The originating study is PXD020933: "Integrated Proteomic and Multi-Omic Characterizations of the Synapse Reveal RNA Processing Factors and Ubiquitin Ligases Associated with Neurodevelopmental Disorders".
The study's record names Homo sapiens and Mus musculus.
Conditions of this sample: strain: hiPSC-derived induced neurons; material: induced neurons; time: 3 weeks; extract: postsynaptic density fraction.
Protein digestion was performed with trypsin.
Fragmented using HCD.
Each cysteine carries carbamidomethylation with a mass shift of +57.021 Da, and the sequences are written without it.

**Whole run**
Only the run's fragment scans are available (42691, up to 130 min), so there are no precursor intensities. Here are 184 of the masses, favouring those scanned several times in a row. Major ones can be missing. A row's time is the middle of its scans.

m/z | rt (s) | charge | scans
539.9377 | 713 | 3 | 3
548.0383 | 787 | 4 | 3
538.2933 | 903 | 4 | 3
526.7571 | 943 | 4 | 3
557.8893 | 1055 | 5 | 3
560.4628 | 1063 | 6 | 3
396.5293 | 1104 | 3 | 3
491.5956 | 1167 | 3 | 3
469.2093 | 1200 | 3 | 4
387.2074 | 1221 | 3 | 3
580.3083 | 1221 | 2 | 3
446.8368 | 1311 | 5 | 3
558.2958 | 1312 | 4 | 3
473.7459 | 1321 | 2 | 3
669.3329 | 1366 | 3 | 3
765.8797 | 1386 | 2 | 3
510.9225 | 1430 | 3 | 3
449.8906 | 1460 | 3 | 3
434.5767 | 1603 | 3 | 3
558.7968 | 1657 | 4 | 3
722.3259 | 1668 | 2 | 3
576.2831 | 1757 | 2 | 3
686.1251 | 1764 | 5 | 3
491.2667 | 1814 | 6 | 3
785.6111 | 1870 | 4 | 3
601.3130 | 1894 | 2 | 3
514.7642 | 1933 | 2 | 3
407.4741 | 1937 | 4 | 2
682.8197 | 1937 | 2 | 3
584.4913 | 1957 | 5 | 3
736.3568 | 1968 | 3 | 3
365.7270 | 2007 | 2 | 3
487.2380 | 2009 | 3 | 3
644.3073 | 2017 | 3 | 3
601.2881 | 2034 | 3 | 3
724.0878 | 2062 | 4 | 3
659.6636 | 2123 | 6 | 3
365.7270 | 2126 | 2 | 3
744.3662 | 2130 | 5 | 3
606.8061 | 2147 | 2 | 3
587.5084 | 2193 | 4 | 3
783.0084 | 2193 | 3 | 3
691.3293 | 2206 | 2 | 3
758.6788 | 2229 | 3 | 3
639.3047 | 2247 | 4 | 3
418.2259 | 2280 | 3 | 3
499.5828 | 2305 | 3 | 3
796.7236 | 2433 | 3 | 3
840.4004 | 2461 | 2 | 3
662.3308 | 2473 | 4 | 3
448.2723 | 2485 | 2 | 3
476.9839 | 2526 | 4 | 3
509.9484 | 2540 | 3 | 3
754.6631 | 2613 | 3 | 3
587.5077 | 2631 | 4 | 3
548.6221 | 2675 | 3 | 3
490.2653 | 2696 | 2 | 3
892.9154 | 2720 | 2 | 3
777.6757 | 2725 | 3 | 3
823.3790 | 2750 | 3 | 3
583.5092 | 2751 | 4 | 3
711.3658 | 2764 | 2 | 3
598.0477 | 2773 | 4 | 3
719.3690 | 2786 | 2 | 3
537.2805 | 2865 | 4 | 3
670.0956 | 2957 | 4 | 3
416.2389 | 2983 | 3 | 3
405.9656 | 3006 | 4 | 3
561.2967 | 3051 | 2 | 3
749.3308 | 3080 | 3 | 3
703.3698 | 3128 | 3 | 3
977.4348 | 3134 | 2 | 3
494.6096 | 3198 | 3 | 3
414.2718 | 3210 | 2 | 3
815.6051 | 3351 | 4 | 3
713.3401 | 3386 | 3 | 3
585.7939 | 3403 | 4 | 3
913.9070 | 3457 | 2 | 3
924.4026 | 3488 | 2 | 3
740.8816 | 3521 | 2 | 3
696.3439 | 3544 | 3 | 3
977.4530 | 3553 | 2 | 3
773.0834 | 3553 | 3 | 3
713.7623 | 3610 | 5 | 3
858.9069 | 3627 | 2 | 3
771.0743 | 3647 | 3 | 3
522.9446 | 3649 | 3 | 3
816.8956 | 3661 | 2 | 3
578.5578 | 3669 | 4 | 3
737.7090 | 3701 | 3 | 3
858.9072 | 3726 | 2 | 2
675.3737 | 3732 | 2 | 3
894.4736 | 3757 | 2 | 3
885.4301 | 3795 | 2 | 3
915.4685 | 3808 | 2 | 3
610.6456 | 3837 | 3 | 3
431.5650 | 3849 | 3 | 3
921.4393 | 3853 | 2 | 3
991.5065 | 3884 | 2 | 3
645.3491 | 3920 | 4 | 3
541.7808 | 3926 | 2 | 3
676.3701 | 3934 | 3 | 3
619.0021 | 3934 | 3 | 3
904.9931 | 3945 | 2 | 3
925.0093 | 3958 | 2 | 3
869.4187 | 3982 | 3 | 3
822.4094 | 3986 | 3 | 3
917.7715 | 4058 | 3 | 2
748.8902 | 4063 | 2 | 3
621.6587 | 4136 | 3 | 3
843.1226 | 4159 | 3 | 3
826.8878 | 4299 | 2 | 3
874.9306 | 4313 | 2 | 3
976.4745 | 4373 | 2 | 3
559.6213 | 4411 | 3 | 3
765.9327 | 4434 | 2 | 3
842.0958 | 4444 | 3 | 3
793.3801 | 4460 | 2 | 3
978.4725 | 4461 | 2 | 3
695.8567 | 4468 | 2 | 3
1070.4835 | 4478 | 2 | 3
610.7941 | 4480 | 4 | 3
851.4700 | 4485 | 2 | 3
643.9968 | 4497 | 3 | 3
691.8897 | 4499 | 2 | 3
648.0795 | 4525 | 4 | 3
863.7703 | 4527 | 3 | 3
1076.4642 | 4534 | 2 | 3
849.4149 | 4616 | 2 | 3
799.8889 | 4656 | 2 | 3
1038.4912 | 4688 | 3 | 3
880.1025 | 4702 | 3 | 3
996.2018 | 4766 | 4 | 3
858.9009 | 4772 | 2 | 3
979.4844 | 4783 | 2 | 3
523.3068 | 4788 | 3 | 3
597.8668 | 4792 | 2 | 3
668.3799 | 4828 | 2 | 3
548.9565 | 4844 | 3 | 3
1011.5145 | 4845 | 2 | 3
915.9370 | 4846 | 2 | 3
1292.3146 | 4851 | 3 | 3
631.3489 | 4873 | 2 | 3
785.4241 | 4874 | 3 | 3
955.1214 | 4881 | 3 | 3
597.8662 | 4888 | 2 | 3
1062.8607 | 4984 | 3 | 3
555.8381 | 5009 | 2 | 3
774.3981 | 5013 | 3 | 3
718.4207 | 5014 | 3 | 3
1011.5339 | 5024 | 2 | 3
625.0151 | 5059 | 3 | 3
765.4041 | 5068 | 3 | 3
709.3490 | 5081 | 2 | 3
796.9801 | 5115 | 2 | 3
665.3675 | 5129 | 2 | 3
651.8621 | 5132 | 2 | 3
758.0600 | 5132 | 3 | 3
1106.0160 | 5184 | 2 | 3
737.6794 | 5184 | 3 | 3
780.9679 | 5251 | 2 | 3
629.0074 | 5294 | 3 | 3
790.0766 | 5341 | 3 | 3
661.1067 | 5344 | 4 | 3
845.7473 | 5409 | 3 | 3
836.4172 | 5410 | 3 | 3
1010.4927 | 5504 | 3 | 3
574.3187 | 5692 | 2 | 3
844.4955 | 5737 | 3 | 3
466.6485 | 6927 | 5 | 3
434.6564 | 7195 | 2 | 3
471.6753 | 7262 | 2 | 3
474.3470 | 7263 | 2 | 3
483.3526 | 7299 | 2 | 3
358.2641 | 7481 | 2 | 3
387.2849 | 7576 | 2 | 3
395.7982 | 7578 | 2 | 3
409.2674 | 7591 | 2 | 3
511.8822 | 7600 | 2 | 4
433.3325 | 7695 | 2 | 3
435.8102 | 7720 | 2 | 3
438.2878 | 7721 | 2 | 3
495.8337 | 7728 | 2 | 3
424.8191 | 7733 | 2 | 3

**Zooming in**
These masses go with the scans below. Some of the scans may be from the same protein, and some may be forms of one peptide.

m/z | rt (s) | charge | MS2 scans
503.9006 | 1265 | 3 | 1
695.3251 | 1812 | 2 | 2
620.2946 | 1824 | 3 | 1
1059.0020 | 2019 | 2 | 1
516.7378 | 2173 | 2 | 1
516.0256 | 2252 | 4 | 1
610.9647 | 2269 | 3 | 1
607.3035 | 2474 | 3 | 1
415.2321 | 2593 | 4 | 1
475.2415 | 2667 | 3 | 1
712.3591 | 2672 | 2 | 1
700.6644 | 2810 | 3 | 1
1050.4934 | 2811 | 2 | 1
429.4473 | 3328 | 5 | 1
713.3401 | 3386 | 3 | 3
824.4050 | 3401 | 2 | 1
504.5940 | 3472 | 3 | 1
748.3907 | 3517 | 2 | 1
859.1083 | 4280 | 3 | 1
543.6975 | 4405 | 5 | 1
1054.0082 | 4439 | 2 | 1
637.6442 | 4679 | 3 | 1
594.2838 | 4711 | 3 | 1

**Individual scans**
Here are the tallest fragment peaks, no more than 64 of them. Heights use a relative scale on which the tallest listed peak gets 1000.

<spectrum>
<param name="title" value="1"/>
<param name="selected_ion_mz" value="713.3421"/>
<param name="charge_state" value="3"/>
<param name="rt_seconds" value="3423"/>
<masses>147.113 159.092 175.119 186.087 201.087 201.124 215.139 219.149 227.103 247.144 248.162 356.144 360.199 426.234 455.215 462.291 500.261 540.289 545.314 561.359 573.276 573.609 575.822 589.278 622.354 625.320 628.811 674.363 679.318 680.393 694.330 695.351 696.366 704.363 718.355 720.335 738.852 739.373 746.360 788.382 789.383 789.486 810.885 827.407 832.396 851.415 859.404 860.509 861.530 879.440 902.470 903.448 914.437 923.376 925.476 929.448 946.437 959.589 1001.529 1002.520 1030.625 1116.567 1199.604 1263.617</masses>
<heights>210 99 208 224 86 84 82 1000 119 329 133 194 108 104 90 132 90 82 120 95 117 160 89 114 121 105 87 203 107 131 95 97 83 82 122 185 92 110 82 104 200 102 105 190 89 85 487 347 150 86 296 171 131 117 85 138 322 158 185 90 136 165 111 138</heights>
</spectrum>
Ranked matches: {"FVSSPEEVM[Oxidation]DVIDEGKANR": "confident, 99%"}
Interpreted peaks:
* 175.119 = y1
* 219.149 = a2
* 247.144 = b2
* 356.144 = PEE internal
* 360.199 = y3
* 455.215 = PEEV internal
* 545.314 = y5
* 674.363 = y6
* 746.360 = y13²⁺
* 789.383 = y7
* 810.885 = y14²⁺
* 827.407 = y15-CH4SO²⁺
* 859.404 = y15²⁺
* 902.470 = y8
* 914.437 = y17-CH4SO²⁺
* 946.437 = y17²⁺
* 1001.529 = y9
* 1116.567 = y10
* 1199.604 = y11-CH4SO
* 1263.617 = y11

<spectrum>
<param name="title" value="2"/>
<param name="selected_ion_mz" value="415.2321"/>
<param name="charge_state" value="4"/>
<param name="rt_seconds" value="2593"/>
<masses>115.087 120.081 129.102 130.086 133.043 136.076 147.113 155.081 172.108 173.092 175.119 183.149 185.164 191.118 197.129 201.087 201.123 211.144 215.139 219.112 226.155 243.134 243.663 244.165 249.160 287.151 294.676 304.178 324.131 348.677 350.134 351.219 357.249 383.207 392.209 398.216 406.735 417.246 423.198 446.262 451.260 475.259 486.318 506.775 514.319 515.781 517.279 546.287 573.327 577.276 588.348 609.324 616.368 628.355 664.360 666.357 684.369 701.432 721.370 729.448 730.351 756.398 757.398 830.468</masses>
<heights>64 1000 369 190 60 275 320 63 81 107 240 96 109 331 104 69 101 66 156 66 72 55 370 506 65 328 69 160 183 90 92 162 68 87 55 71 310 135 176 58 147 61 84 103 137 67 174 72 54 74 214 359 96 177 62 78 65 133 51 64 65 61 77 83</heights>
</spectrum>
Ranked matches: {"FRPLNEAEILRGDK": "confident, 99%"}
Interpreted peaks:
* 120.081 = immonium F
* 129.102 = y1-H2O
* 130.086 = y1-NH3
* 147.113 = y1
* 287.151 = b2-NH3
* 294.676 = y5²⁺
* 304.178 = b2
* 351.219 = y6²⁺
* 406.735 = y7-H2O²⁺
* 451.260 = y8²⁺
* 475.259 = y4
* 486.318 = a4
* 506.775 = y9-H2O²⁺
* 514.319 = b4
* 515.781 = y9²⁺
* 588.348 = y5
* 628.355 = b5
* 701.432 = y6
* 756.398 = b13²⁺
* 757.398 = b6
* 830.468 = y7

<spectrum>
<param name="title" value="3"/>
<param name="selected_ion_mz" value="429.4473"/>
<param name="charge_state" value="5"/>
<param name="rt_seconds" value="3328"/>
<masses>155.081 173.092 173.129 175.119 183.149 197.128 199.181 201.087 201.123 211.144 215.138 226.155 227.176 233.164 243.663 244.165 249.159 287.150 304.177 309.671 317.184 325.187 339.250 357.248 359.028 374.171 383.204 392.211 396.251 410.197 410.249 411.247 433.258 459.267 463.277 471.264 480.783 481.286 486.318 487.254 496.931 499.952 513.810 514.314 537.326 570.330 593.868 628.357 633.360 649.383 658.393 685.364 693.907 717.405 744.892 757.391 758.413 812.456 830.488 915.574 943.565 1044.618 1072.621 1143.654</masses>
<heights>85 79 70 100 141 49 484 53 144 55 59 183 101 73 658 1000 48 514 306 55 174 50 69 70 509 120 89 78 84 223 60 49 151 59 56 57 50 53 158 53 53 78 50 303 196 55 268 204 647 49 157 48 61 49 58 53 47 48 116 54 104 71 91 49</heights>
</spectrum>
Relative to scan 2, this peptide measures about 485.30 Da heavier. Shared peaks include scan 2's b2, b4, b5 and b6. Moved by the same mass, divided by the ion's charge: scan 2's y5²⁺ to 537.326 (y9²⁺ here), y6²⁺ to 593.868 (y10²⁺ here), y8²⁺ to 693.907 (y12²⁺ here).
Ranked matches: {"FRPLNEAEILRGDKFIPK": "confident, 99%"}
Interpreted peaks:
* 226.155 = y2-H2O
* 244.165 = y2
* 287.150 = b2-NH3
* 304.177 = b2
* 325.187 = PLN internal
* 357.248 = y3
* 396.251 = y10³⁺
* 480.783 = y8²⁺
* 481.286 = RPLN internal
* 486.318 = a4
* 514.314 = b4
* 537.326 = y9²⁺
* 593.868 = y10²⁺
* 628.357 = b5
* 649.383 = y11-H2O²⁺
* 658.393 = y11²⁺
* 693.907 = y12²⁺
* 757.391 = b6

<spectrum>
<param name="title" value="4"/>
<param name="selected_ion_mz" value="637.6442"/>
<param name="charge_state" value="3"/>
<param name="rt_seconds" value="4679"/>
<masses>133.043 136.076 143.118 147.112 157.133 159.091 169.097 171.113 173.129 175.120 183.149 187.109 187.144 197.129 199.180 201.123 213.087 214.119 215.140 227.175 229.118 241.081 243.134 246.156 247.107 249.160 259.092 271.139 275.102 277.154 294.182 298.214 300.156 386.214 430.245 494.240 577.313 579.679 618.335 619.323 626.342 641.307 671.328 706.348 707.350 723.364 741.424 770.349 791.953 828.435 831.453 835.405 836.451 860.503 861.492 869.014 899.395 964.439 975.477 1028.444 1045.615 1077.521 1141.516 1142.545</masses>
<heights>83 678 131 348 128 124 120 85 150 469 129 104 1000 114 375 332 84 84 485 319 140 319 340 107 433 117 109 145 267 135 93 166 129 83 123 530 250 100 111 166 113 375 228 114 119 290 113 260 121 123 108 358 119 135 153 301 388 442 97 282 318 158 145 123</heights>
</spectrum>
Ranked matches: {"TLADVNGVIEEEFTM[Oxidation]AR": "confident, 99%"}
Interpreted peaks:
* 175.120 = y1
* 187.144 = a2
* 197.129 = b2-H2O
* 215.140 = b2
* 246.156 = y2
* 271.139 = VNG internal
* 300.156 = LAD internal
* 430.245 = y4-CH4SO
* 494.240 = y4
* 577.313 = y5-CH4SO
* 641.307 = y5
* 671.328 = b7
* 706.348 = y6-CH4SO
* 770.349 = y6
* 899.395 = y7
* 964.439 = y8-CH4SO
* 1028.444 = y8
* 1077.521 = y9-CH4SO
* 1141.516 = y9

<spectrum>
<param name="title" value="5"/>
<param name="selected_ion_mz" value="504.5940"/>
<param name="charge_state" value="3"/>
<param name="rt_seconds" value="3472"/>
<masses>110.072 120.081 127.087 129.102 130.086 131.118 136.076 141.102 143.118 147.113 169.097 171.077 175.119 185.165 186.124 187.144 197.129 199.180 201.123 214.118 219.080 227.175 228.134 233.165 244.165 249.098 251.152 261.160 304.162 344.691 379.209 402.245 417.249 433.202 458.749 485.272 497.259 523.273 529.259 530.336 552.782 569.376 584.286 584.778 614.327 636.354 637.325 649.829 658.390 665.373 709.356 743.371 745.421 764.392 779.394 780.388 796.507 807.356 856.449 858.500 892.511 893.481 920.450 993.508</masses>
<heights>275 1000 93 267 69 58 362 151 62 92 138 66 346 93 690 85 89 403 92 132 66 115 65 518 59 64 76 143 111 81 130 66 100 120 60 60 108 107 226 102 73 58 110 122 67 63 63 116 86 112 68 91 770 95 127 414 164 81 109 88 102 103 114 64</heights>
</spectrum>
Ranked matches: {"NVIQHLEM[Oxidation]ELNR": "confident, 99%"}
Interpreted peaks:
* 110.072 = immonium H
* 175.119 = y1
* 186.124 = a2
* 214.118 = b2
* 344.691 = b6-NH3²⁺
* 379.209 = IQH internal
* 402.245 = y3
* 497.259 = y8-CH4SO²⁺
* 529.259 = y8²⁺
* 584.286 = y9-H2O²⁺
* 584.778 = y9-NH3²⁺
* 614.327 = y5-CH4SO
* 649.829 = y10²⁺
* 743.371 = y6-CH4SO
* 807.356 = y6
* 856.449 = y7-CH4SO
* 920.450 = y7
* 993.508 = y8-CH4SO

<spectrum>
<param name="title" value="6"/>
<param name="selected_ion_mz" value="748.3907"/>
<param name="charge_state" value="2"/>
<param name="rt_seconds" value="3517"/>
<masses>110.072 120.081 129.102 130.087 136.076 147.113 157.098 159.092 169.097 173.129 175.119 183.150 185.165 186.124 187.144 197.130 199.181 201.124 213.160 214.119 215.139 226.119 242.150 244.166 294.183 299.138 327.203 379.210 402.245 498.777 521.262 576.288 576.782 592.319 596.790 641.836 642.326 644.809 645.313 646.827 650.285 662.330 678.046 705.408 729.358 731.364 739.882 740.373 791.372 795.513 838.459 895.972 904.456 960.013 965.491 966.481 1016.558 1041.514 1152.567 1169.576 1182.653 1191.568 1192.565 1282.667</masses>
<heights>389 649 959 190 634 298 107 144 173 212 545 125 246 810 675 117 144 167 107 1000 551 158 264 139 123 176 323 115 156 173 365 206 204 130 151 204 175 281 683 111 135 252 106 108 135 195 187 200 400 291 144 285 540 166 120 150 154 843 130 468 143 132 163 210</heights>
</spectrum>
Against scan 5, this peptide measures about 15.99 Da lighter. Shared peaks include that scan's b2, y1 and y3. Shifted by that mass, divided by the ion's charge: that scan's y6 to 791.372, y7 to 904.456, y8²⁺ to 521.262, y10²⁺ to 641.836.
Ranked matches: {"NVIQHLEMELNR": "confident, 99%"}
Interpreted peaks:
* 110.072 = immonium H
* 175.119 = y1
* 185.165 = VI-CO internal
* 186.124 = a2
* 213.160 = VI internal
* 214.119 = b2
* 242.150 = IQ internal
* 327.203 = b3
* 379.210 = IQH internal
* 402.245 = y3
* 521.262 = y8²⁺
* 576.288 = y9-H2O²⁺
* 576.782 = y9-NH3²⁺
* 592.319 = b5
* 641.836 = y10²⁺
* 662.330 = y5
* 705.408 = b6
* 739.882 = p-NH3²⁺
* 791.372 = y6
* 904.456 = y7
* 965.491 = b8
* 1041.514 = y8
* 1169.576 = y9
* 1282.667 = y10

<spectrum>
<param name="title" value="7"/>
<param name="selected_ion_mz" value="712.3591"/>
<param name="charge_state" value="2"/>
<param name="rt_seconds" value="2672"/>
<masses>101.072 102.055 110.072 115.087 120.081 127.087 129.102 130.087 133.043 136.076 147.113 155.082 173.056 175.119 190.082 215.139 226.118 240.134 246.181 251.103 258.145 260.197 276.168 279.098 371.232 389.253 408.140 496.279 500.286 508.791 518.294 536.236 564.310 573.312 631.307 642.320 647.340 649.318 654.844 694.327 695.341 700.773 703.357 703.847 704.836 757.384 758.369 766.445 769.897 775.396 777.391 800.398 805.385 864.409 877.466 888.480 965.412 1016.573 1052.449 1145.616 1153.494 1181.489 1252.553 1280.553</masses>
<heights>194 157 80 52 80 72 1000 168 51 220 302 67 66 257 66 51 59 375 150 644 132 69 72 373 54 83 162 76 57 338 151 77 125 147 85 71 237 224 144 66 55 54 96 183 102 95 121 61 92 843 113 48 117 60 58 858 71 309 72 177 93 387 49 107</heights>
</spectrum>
Ranked matches: {"DYEKIQEELTR": "confident, 99%"}
Interpreted peaks:
* 101.072 = immonium Q
* 102.055 = immonium E
* 136.076 = immonium Y
* 175.119 = y1
* 215.139 = LT internal
* 240.134 = EK-H2O internal
* 251.103 = a2
* 258.145 = EK internal
* 276.168 = y2
* 279.098 = b2
* 371.232 = EKI internal
* 389.253 = y3
* 408.140 = b3
* 500.286 = y4-H2O
* 508.791 = y8²⁺
* 518.294 = y4
* 536.236 = b4
* 564.310 = y9-H2O²⁺
* 573.312 = y9²⁺
* 631.307 = b5-H2O
* 647.340 = y5
* 649.318 = b5
* 654.844 = y10²⁺
* 703.357 = p-H2O²⁺
* 703.847 = p-NH3²⁺
* 757.384 = y6-H2O
* 758.369 = y6-NH3
* 775.396 = y6
* 888.480 = y7
* 1016.573 = y8
* 1145.616 = y9

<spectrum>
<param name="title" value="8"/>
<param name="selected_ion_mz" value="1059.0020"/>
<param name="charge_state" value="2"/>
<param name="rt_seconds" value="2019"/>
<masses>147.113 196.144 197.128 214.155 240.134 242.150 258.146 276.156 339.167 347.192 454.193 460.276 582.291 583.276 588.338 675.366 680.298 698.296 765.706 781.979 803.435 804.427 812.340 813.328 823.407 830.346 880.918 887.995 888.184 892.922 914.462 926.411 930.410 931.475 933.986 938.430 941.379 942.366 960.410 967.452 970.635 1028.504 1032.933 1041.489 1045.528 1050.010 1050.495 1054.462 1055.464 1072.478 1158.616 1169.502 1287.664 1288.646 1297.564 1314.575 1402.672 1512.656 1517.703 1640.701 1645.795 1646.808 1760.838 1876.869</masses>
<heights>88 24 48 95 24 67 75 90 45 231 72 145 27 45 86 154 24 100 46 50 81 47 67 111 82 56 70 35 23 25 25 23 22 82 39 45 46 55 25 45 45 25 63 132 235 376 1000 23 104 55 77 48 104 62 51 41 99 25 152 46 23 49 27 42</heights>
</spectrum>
Ranked matches: {"QLDDKDDEINQQSQLAEK": "confident, 99%"}
Interpreted peaks:
* 147.113 = y1
* 214.155 = a2
* 242.150 = b2
* 258.146 = y2-H2O
* 276.156 = y2
* 339.167 = b3-H2O
* 347.192 = y3
* 454.193 = b4-H2O
* 460.276 = y4
* 582.291 = b5-H2O
* 583.276 = b5-NH3
* 588.338 = y5
* 675.366 = y6
* 698.296 = b6-NH3
* 803.435 = y7
* 812.340 = b7-H2O
* 813.328 = b7-NH3
* 823.407 = y14²⁺
* 830.346 = b7
* 880.918 = y15²⁺
* 914.462 = y8-NH3
* 931.475 = y8
* 938.430 = y16²⁺
* 941.379 = b8-H2O
* 942.366 = b8-NH3
* 1028.504 = y9-NH3
* 1045.528 = y9
* 1050.010 = p-H2O²⁺
* 1050.495 = p-NH3²⁺
* 1054.462 = b9-H2O
* 1055.464 = b9-NH3
* 1072.478 = b9
* 1158.616 = y10
* 1169.502 = b10-NH3
* 1287.664 = y11
* 1297.564 = b11-NH3
* 1314.575 = b11
* 1402.672 = y12
* 1512.656 = b13-NH3
* 1517.703 = y13
* 1640.701 = b14-NH3
* 1645.795 = y14
* 1760.838 = y15

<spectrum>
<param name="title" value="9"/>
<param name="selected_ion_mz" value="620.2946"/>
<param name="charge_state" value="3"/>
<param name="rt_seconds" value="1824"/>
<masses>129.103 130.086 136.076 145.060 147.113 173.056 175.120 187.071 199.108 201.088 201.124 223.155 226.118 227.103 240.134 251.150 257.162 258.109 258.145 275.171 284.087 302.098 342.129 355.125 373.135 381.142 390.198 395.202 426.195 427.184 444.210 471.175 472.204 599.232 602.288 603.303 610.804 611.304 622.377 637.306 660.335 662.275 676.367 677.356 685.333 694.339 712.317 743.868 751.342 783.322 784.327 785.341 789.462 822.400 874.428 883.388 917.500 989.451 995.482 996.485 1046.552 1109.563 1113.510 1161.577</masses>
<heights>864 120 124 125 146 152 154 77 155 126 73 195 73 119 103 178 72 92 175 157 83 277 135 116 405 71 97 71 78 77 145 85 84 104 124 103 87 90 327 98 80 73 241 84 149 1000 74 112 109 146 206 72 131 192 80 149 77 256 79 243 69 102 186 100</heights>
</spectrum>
Ranked matches: {"N[Deamidated]GEAVPEDEQISAKDQK": "confident, 98%"}
Interpreted peaks:
* 129.103 = y1-H2O
* 130.086 = y1-NH3
* 145.060 = a2
* 147.113 = y1
* 173.056 = b2
* 187.071 = GE internal
* 199.108 = PE-CO internal
* 201.088 = EA internal
* 201.124 = IS internal
* 227.103 = PE internal
* 257.162 = y2-H2O
* 258.109 = EQ internal
* 258.145 = y2-NH3
* 275.171 = y2
* 284.087 = b3-H2O
* 302.098 = b3
* 342.129 = PED internal
* 355.125 = b4-H2O
* 373.135 = b4
* 390.198 = y3
* 444.210 = a5
* 471.175 = PEDE internal
* 472.204 = b5
* 599.232 = PEDEQ internal
* 676.367 = y6
* 685.333 = y12-H2O²⁺
* 694.339 = y12²⁺
* 712.317 = PEDEQI internal
* 743.868 = y13²⁺
* 917.500 = y8
* 1046.552 = y9
* 1161.577 = y10

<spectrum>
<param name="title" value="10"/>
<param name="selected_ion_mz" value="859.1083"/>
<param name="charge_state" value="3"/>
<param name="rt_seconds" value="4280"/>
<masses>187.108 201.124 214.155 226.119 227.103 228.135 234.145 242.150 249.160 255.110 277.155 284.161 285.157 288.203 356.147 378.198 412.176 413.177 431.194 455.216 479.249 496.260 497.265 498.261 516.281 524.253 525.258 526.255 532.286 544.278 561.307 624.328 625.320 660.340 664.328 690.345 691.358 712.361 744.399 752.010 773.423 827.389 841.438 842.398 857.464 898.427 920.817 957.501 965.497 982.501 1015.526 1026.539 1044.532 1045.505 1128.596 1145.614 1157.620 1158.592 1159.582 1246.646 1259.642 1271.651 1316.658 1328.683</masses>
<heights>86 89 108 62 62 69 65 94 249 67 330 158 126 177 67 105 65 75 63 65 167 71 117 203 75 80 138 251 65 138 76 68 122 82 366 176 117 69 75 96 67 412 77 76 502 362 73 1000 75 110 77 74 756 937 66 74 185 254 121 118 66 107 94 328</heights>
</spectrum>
Ranked matches: {"QIVKDVLEGYNGTIFAYGQTSSGK": "fairly confident, 90%"}
Interpreted peaks:
* 187.108 = y2-NH3
* 214.155 = a2
* 242.150 = b2
* 284.161 = b5-NH3²⁺
* 378.198 = y4
* 479.249 = y5
* 664.328 = y7
* 827.389 = y8
* 898.427 = y9
* 1045.505 = y10
* 1128.596 = b10-NH3
* 1145.614 = b10
* 1158.592 = y11
* 1259.642 = b11
* 1316.658 = b12
Likely interfering peptide: LYIGNLSPAVTADDLR, 2+, precursor 859.46. Ions: b2 277.155, y2 288.203, b5 561.307, y6 690.345, y9 957.501, y10 1044.532, y11 1157.620, y12 1271.651, y13 1328.683

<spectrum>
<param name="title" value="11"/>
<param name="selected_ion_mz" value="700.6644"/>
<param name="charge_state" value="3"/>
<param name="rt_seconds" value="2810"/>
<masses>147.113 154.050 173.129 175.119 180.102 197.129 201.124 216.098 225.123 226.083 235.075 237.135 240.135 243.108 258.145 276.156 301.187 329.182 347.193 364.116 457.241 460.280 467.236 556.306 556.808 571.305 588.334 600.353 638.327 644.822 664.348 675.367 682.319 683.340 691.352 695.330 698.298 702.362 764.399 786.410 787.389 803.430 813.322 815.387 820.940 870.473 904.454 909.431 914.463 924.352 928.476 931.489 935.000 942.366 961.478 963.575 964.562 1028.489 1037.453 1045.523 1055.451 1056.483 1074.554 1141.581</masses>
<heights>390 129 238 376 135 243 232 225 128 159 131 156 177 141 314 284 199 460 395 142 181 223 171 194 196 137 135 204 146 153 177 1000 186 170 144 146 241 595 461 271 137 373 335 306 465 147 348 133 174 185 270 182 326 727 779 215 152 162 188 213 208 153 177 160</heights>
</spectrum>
Compared with scan 8, the neutral mass is about 17.02 Da lighter. Recurring here: scan 8's y2, y3, y4, y5, y6, y7, y8 and y9. Shifted by that mass: that scan's b7 to 813.322, b9 to 1055.451.
Ranked matches: {"[Gln->pyro-Glu]-QLDDKDDEINQQSQLAEK": "confident, 99%"}
Interpreted peaks:
* 147.113 = y1
* 197.129 = a2
* 216.098 = QS internal
* 225.123 = b2
* 243.108 = NQ internal
* 258.145 = y2-H2O
* 276.156 = y2
* 329.182 = y3-H2O
* 347.193 = y3
* 457.241 = y8-H2O²⁺
* 460.280 = y4
* 571.305 = y5-NH3
* 588.334 = y5
* 675.367 = y6
* 698.298 = b6
* 803.430 = y7
* 813.322 = b7
* 914.463 = y8-NH3
* 924.352 = b8-H2O
* 931.489 = y8
* 942.366 = b8
* 1028.489 = y9-NH3
* 1037.453 = b9-H2O
* 1045.523 = y9
* 1055.451 = b9
* 1141.581 = y10-NH3

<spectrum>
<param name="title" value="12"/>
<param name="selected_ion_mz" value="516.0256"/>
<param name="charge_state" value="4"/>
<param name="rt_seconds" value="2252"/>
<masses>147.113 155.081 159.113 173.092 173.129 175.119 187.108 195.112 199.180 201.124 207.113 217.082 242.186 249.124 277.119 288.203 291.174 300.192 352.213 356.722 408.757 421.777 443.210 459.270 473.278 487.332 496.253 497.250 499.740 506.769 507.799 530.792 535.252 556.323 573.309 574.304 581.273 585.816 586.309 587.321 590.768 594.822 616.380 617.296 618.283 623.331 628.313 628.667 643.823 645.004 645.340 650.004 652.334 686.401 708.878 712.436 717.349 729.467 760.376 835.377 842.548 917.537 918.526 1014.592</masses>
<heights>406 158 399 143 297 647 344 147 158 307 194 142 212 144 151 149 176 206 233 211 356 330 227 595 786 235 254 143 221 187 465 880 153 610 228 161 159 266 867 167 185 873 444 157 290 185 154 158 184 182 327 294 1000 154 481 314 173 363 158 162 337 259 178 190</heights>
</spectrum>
Ranked matches: {"LKQQM[Oxidation]LDQDELLASTRR": "confident, 99%"}
Interpreted peaks:
* 175.119 = y1
* 242.186 = b2
* 352.213 = y6²⁺
* 408.757 = y7²⁺
* 473.278 = y8²⁺
* 530.792 = y9²⁺
* 573.309 = y5-NH3
* 585.816 = y10-H2O²⁺
* 586.309 = y10-NH3²⁺
* 594.822 = y10²⁺
* 628.313 = b5-NH3
* 643.823 = y11-NH3²⁺
* 645.340 = b5
* 650.004 = y16³⁺
* 652.334 = y11²⁺
* 686.401 = y6-NH3
* 708.878 = y12²⁺

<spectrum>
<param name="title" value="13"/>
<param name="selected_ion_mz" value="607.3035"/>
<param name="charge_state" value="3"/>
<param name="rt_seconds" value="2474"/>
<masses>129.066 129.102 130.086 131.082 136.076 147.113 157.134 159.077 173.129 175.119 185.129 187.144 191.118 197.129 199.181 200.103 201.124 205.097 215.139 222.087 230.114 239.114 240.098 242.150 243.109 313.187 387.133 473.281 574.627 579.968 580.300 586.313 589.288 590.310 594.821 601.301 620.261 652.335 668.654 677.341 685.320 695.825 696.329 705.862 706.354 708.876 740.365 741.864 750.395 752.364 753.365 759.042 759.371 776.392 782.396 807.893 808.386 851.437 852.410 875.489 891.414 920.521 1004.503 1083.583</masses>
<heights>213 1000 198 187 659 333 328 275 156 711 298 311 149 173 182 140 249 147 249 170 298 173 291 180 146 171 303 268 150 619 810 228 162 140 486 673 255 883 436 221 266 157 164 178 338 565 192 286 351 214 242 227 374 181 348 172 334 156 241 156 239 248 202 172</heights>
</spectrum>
Relative to scan 12, the neutral mass is about 241.18 Da lighter. The peaks in common include that scan's y1, y8²⁺, y10²⁺, y11²⁺ and y12²⁺.
Ranked matches: {"QQM[Oxidation]LDQDELLASTRR": "fairly confident, 90%"}
Interpreted peaks:
* 175.119 = y1
* 239.114 = b2-H2O
* 240.098 = b2-NH3
* 387.133 = b3-NH3
* 473.281 = y8²⁺
* 586.313 = y10-NH3²⁺
* 594.821 = y10²⁺
* 601.301 = p-H2O³⁺
* 652.335 = y11²⁺
* 696.329 = b6-CH4SO
* 708.876 = y12²⁺
* 750.395 = y13-CH4SO²⁺
* 782.396 = y13²⁺
Likely interfering peptide: IAQLEEQLDNETKER, 3+, precursor 605.98. Ions: b2 185.129, b3 313.187, y6 776.392, y7 891.414, y8 1004.503

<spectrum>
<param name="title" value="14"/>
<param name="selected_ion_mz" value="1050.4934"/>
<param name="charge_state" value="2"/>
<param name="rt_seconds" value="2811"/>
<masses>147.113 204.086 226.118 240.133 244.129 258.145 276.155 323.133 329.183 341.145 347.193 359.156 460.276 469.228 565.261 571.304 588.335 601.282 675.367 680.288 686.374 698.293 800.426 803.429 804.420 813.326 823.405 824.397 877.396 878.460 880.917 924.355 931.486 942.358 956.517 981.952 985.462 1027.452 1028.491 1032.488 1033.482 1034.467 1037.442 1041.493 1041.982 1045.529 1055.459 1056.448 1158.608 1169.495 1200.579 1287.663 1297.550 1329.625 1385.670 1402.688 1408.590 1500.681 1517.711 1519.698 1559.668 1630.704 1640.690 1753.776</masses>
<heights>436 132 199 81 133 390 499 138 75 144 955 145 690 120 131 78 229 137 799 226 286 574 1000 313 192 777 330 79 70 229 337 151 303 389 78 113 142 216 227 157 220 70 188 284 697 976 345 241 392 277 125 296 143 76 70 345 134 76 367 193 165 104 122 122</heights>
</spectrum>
Same neutral mass as scan 11, in a different charge state and at about the same time. Recurring here: scan 11's y2, y3, y4, y5, y6, y7, y8 and y9.
Ranked matches: {"[Gln->pyro-Glu]-QLDDKDDEINQQSQLAEK": "confident, 99%"}
Interpreted peaks:
* 147.113 = y1
* 244.129 = DK internal
* 258.145 = y2-H2O
* 276.155 = y2
* 329.183 = y3-H2O
* 347.193 = y3
* 359.156 = DDK internal
* 460.276 = y4
* 565.261 = b5-H2O
* 571.304 = y5-NH3
* 588.335 = y5
* 675.367 = y6
* 680.288 = b6-H2O
* 698.293 = b6
* 803.429 = y7
* 813.326 = b7
* 823.405 = y14²⁺
* 877.396 = b15²⁺
* 880.917 = y15²⁺
* 924.355 = b8-H2O
* 931.486 = y8
* 942.358 = b8
* 1027.452 = a9
* 1028.491 = y9-NH3
* 1037.442 = b9-H2O
* 1041.493 = p-H2O²⁺
* 1041.982 = p-NH3²⁺
* 1045.529 = y9
* 1055.459 = b9
* 1158.608 = y10
* 1169.495 = b10
* 1287.663 = y11
* 1297.550 = b11
* 1385.670 = y12-NH3
* 1402.688 = y12
* 1408.590 = b12-NH3
* 1500.681 = y13-NH3
* 1517.711 = y13
* 1640.690 = b14
* 1753.776 = b15

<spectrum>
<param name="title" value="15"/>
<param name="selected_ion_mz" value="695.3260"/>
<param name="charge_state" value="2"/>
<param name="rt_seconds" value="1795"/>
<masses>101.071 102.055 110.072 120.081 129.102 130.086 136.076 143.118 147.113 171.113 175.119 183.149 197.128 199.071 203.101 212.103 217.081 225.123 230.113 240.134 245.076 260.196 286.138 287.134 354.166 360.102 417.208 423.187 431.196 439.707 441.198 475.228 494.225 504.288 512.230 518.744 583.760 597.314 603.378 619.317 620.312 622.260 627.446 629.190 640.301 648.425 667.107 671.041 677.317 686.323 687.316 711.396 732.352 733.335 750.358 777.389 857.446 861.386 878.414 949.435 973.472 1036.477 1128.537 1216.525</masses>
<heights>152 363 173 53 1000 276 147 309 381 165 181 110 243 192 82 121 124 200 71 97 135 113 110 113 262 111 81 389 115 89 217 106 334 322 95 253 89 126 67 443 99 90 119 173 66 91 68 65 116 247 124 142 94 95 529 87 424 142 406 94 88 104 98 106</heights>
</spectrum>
Ranked matches: {"[Gln->pyro-Glu]-QLESAQMDSNRK": "confident, 99%"}
Interpreted peaks:
* 101.071 = immonium Q
* 102.055 = immonium E
* 129.102 = y1-H2O
* 130.086 = y1-NH3
* 147.113 = y1
* 197.128 = a2
* 199.071 = ES-H2O internal
* 217.081 = ES internal
* 225.123 = b2
* 287.134 = SAQ internal
* 354.166 = b3
* 423.187 = b4-H2O
* 431.196 = y7-NH3²⁺
* 439.707 = y7²⁺
* 441.198 = b4
* 475.228 = y8²⁺
* 494.225 = b5-H2O
* 504.288 = y4
* 512.230 = b5
* 518.744 = y9²⁺
* 619.317 = y5
* 622.260 = b11²⁺
* 640.301 = b6
* 686.323 = p-H2O²⁺
* 732.352 = y6-H2O
* 733.335 = y6-NH3
* 750.358 = y6
* 861.386 = y7-NH3
* 878.414 = y7
* 949.435 = y8
* 1036.477 = y9

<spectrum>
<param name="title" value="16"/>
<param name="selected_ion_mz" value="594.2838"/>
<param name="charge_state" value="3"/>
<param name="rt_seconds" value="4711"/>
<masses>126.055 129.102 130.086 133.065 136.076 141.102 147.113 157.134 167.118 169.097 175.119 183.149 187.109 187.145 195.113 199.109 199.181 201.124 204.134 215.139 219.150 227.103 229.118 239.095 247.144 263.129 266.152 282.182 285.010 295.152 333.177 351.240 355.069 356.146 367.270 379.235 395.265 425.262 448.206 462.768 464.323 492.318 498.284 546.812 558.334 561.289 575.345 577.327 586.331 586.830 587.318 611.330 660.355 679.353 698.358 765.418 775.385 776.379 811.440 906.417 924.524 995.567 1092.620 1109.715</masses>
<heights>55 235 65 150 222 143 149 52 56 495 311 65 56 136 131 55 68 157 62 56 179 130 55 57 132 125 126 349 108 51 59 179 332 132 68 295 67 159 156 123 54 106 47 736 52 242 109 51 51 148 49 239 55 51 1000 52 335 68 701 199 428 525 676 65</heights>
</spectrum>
Ranked matches: {"FVSSPEEVMDVIDEGK": "fairly confident, 90%"}
Interpreted peaks:
* 129.102 = y1-H2O
* 130.086 = y1-NH3
* 147.113 = y1
* 187.109 = y2-NH3
* 204.134 = y2
* 219.150 = a2
* 247.144 = b2
* 333.177 = y3
* 448.206 = y4
* 561.289 = y5
* 660.355 = y6
* 775.385 = y7
* 906.417 = y8

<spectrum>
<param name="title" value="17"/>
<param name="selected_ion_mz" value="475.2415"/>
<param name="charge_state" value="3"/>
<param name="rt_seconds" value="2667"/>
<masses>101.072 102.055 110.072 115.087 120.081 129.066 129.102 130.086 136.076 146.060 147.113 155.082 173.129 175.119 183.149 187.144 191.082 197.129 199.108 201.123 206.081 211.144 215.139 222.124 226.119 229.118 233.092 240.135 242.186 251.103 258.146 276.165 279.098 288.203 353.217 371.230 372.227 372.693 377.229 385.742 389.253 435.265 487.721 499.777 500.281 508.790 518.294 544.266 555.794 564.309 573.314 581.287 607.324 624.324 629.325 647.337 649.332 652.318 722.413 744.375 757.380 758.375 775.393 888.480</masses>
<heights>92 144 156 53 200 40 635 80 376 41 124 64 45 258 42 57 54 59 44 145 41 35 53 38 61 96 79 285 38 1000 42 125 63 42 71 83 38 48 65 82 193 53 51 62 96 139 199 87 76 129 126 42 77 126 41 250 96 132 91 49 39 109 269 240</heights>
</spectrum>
The same neutral mass as scan 7, at another charge and at about the same time. Recurring here: that scan's y2, y3, y4, y5, y6, y7, y8²⁺ and y9²⁺.
Ranked matches: {"DYEKIQEELTR": "confident, 99%"}
Interpreted peaks:
* 101.072 = immonium Q
* 102.055 = immonium E
* 136.076 = immonium Y
* 175.119 = y1
* 187.144 = LT-CO internal
* 197.129 = LT-H2O internal
* 215.139 = LT internal
* 240.135 = EK-H2O internal
* 242.186 = KI internal
* 251.103 = a2
* 258.146 = EK internal
* 276.165 = y2
* 279.098 = b2
* 353.217 = EKI-H2O internal
* 371.230 = EKI internal
* 372.227 = y3-NH3
* 389.253 = y3
* 500.281 = y4-H2O
* 508.790 = y8²⁺
* 518.294 = y4
* 564.309 = y9-H2O²⁺
* 573.314 = y9²⁺
* 629.325 = y5-H2O
* 647.337 = y5
* 757.380 = y6-H2O
* 758.375 = y6-NH3
* 775.393 = y6
* 888.480 = y7

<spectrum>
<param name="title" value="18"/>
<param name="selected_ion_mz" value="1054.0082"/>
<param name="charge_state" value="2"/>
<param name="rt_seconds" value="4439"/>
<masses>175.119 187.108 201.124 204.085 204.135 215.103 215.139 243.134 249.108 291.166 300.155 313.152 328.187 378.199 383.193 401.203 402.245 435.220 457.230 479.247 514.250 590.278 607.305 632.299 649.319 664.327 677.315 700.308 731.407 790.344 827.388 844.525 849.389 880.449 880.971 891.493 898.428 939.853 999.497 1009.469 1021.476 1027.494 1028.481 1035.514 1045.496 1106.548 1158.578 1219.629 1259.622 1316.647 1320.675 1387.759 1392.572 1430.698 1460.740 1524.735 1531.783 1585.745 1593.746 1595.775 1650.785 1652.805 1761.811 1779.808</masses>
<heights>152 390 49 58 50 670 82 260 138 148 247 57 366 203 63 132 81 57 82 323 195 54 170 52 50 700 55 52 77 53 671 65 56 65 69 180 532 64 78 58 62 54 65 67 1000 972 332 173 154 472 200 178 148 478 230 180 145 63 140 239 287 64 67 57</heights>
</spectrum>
Relative to scan 10, this peptide measures about 468.30 Da lighter. Shared peaks include scan 10's y4, y5, y7, y8, y9, y10 and y11. Moved by the same mass: that scan's b10 to 677.315 (b6 here).
Ranked matches: {"DVLEGYNGTIFAYGQTSSGK": "confident, 99%"}
Interpreted peaks:
* 187.108 = a2
* 204.135 = y2
* 215.103 = b2
* 215.139 = TI internal
* 243.134 = LE internal
* 291.166 = y3
* 300.155 = LEG internal
* 328.187 = b3
* 378.199 = y4
* 457.230 = b4
* 479.247 = y5
* 514.250 = b5
* 590.278 = y6-NH3
* 607.305 = y6
* 649.319 = a6
* 664.327 = y7
* 677.315 = b6
* 827.388 = y8
* 898.428 = y9
* 1027.494 = y10-H2O
* 1045.496 = y10
* 1158.578 = y11
* 1259.622 = y12
* 1316.647 = y13
* 1430.698 = y14
* 1593.746 = y15
* 1650.785 = y16
* 1761.811 = y17-H2O
* 1779.808 = y17

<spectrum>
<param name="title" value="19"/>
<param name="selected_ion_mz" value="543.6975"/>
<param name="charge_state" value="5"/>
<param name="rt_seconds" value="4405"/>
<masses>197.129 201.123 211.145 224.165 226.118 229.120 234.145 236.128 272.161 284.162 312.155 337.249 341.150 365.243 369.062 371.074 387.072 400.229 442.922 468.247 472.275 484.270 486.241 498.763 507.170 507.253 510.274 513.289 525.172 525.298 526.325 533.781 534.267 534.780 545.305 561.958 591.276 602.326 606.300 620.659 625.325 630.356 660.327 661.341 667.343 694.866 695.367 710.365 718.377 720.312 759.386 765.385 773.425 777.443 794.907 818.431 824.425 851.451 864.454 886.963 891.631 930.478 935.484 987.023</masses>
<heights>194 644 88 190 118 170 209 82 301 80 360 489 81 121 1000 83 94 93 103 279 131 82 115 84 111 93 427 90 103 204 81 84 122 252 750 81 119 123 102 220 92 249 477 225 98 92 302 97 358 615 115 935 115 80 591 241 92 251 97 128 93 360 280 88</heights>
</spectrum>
Ranked matches: {"SLSALGNVISALAEGTKTHVPYRDSK": "fairly confident, 90%"}
Interpreted peaks:
* 201.123 = b2
* 234.145 = y2
* 272.161 = LSA internal
* 472.275 = b5
* 620.659 = y17³⁺
* 625.325 = b7-H2O
* 694.866 = y12²⁺
* 759.386 = y13²⁺
* 765.385 = y6
* 794.907 = y14²⁺
* 851.451 = y15²⁺
* 864.454 = y7
* 886.963 = y16²⁺
* 930.478 = y17²⁺
* 987.023 = y18²⁺

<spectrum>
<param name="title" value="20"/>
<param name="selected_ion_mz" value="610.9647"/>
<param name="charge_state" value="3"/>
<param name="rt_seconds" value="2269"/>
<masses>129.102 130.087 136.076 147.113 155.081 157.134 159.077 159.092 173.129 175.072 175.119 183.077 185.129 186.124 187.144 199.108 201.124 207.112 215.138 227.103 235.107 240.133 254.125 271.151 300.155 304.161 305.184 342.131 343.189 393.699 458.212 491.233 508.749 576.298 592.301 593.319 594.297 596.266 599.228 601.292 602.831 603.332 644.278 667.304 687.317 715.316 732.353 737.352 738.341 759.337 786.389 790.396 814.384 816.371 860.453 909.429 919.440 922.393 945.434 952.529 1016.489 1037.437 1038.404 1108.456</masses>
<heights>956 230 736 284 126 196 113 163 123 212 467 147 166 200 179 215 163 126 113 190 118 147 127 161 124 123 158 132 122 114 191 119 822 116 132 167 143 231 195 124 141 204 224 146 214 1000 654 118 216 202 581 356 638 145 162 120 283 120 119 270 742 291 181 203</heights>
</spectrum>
Ranked matches: {"WRN[Deamidated]GEAVPEDEQISAK with an M+1 precursor": "fairly confident, 85%", "other": "doubtful, 15%"}
Interpreted peaks:
* 129.102 = y1-H2O
* 130.087 = y1-NH3
* 147.113 = y1
* 159.092 = immonium W
* 201.124 = y2-NH3
* 300.155 = EAV internal
* 305.184 = y3
* 342.131 = PED internal
* 343.189 = b2
* 458.212 = b3
* 508.749 = y9²⁺
* 599.228 = PEDEQ internal
* 644.278 = b5
* 687.317 = a6
* 715.316 = b6
* 786.389 = a7
* 790.396 = y7
* 814.384 = b7
* 919.440 = y8
* 1016.489 = y9

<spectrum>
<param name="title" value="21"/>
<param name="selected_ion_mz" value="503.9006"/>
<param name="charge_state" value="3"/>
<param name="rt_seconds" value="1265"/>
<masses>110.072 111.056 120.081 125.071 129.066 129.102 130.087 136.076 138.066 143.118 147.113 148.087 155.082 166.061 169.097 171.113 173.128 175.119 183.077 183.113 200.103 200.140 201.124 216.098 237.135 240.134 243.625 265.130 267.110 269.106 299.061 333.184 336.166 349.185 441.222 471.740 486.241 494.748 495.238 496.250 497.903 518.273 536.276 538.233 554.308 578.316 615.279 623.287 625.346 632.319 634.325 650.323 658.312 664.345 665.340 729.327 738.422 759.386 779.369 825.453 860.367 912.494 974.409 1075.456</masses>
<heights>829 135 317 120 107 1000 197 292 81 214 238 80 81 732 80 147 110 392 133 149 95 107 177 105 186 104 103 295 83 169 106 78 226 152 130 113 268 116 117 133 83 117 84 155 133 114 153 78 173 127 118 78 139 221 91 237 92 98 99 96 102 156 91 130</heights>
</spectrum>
Ranked matches: {"[Formyl]-HVAVTNMNEHSSR": "fairly confident, 90%"}
Interpreted peaks:
* 110.072 = immonium H
* 138.066 = a1
* 143.118 = VA-CO internal
* 166.061 = b1
* 171.113 = VA internal
* 173.128 = VT-CO internal
* 175.119 = y1
* 183.113 = VT-H2O internal
* 201.124 = VT internal
* 216.098 = TN internal
* 237.135 = a2
* 243.625 = y4²⁺
* 265.130 = b2
* 267.110 = EH internal
* 336.166 = b3
* 349.185 = y3
* 486.241 = y4
* 497.903 = p-H2O³⁺
* 518.273 = b5-H2O
* 536.276 = b5
* 538.233 = y9²⁺
* 615.279 = y5
* 623.287 = y11²⁺
* 632.319 = b6-H2O
* 650.323 = b6
* 729.327 = y6
* 860.367 = y7
* 974.409 = y8
* 1075.456 = y9

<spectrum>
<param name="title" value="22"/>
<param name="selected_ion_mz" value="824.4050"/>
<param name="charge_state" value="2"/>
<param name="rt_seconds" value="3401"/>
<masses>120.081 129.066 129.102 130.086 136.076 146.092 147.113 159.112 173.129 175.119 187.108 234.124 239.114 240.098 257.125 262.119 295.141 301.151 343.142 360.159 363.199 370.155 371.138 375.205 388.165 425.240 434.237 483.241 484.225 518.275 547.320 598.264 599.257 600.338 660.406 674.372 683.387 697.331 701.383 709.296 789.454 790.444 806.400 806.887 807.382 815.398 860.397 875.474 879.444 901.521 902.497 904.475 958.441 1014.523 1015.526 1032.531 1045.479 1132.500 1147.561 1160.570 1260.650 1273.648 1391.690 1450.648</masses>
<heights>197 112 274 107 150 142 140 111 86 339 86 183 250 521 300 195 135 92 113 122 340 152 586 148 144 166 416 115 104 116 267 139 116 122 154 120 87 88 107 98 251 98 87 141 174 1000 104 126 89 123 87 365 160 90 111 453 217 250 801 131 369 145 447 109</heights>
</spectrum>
Ranked matches: {"QQMLDQDELLASTR": "confident, 99%"}
Interpreted peaks:
* 175.119 = y1
* 239.114 = b2-H2O
* 240.098 = b2-NH3
* 257.125 = b2
* 360.159 = MLD internal
* 363.199 = y3
* 370.155 = b3-H2O
* 371.138 = b3-NH3
* 388.165 = b3
* 434.237 = y4
* 483.241 = b4-H2O
* 484.225 = b4-NH3
* 547.320 = y5
* 598.264 = b5-H2O
* 599.257 = b5-NH3
* 660.406 = y6
* 789.454 = y7
* 815.398 = p-H2O²⁺
* 904.475 = y8
* 1014.523 = y9-H2O
* 1015.526 = y9-H2O M+1
* 1032.531 = y9
* 1147.561 = y10
* 1260.650 = y11
* 1391.690 = y12

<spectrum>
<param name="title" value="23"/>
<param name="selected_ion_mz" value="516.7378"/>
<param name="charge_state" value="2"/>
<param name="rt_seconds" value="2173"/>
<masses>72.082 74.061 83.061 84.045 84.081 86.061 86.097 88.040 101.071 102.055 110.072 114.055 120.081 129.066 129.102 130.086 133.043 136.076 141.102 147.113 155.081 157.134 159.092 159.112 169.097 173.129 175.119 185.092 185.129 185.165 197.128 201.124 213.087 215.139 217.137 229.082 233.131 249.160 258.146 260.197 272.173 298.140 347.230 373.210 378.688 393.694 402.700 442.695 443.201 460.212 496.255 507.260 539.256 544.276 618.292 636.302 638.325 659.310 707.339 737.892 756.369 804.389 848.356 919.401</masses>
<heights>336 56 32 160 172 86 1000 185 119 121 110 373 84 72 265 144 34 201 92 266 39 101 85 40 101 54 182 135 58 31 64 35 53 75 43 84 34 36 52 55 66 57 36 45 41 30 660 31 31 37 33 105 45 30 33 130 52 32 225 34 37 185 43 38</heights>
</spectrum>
Ranked matches: {"[Acetyl]-ADPAECSIK": "confident, 99%"}
Interpreted peaks:
* 84.045 = immonium E-H2O
* 84.081 = immonium K-NH3
* 86.061 = a1
* 86.097 = immonium L/I
* 88.040 = immonium D
* 102.055 = immonium E
* 114.055 = b1
* 129.102 = y1-H2O
* 130.086 = y1-NH3
* 133.043 = immonium C(cam)
* 141.102 = PA-CO internal
* 147.113 = y1
* 169.097 = PA internal
* 173.129 = SI-CO internal
* 185.092 = DP-CO internal
* 201.124 = SI internal
* 213.087 = DP internal
* 229.082 = b2
* 260.197 = y2
* 298.140 = a3
* 347.230 = y3
* 393.694 = y7-H2O²⁺
* 402.700 = y7²⁺
* 460.212 = y8²⁺
* 507.260 = y4
* 618.292 = y5-H2O
* 636.302 = y5
* 707.339 = y6
* 804.389 = y7

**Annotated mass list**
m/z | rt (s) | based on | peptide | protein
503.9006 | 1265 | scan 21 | [Formyl]-HVAVTNMNEHSSR | KIF5C (or a close relative)
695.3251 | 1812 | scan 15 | [Gln->pyro-Glu]-QLESAQMDSNRK | KIF5C
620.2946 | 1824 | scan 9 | N[Deamidated]GEAVPEDEQISAKDQK | KIF5C
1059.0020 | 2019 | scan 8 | QLDDKDDEINQQSQLAEK | KIF5C
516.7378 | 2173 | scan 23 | [Acetyl]-ADPAECSIK | KIF5C
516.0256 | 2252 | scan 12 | LKQQM[Oxidation]LDQDELLASTRR | KIF5C
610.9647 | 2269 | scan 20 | WRN[Deamidated]GEAVPEDEQISAK with an M+1 precursor | KIF5C
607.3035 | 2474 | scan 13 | QQM[Oxidation]LDQDELLASTRR | KIF5C
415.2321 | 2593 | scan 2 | FRPLNEAEILRGDK | KIF5C
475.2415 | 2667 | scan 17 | DYEKIQEELTR | KIF5C
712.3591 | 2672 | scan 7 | DYEKIQEELTR | KIF5C
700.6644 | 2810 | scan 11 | [Gln->pyro-Glu]-QLDDKDDEINQQSQLAEK | KIF5C
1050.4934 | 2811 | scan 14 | [Gln->pyro-Glu]-QLDDKDDEINQQSQLAEK | KIF5C
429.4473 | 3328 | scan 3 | FRPLNEAEILRGDKFIPK | KIF5C
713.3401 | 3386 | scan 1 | FVSSPEEVM[Oxidation]DVIDEGKANR | KIF5C
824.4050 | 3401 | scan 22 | QQMLDQDELLASTR | KIF5C
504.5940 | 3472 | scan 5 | NVIQHLEM[Oxidation]ELNR | KIF5C
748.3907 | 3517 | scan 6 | NVIQHLEMELNR | KIF5C
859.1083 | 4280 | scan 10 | QIVKDVLEGYNGTIFAYGQTSSGK | KIF5C
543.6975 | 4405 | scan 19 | SLSALGNVISALAEGTKTHVPYRDSK | KIF5C
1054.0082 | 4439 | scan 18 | DVLEGYNGTIFAYGQTSSGK | KIF5C (or a close relative)
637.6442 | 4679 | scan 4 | TLADVNGVIEEEFTM[Oxidation]AR | KIF5C
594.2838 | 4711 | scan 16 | FVSSPEEVMDVIDEGK | KIF5C

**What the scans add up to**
- Scans 1, 2, 3, 4, 5, 6, 7, 8, 9, 10, 11, 12, 13, 14, 15, 16, 17, 18, 19, 20, 21, 22 and 23: 19 peptides of Kinesin heavy chain isoform 5C (KIF5C, O60282). These scans cover residues 2-10, 15-32, 69-92, 173-204, 258-283, 358-388, 427-472, 572-588 and 607-618 of its 957 residues. 2 of the peptides could also come from a close relative.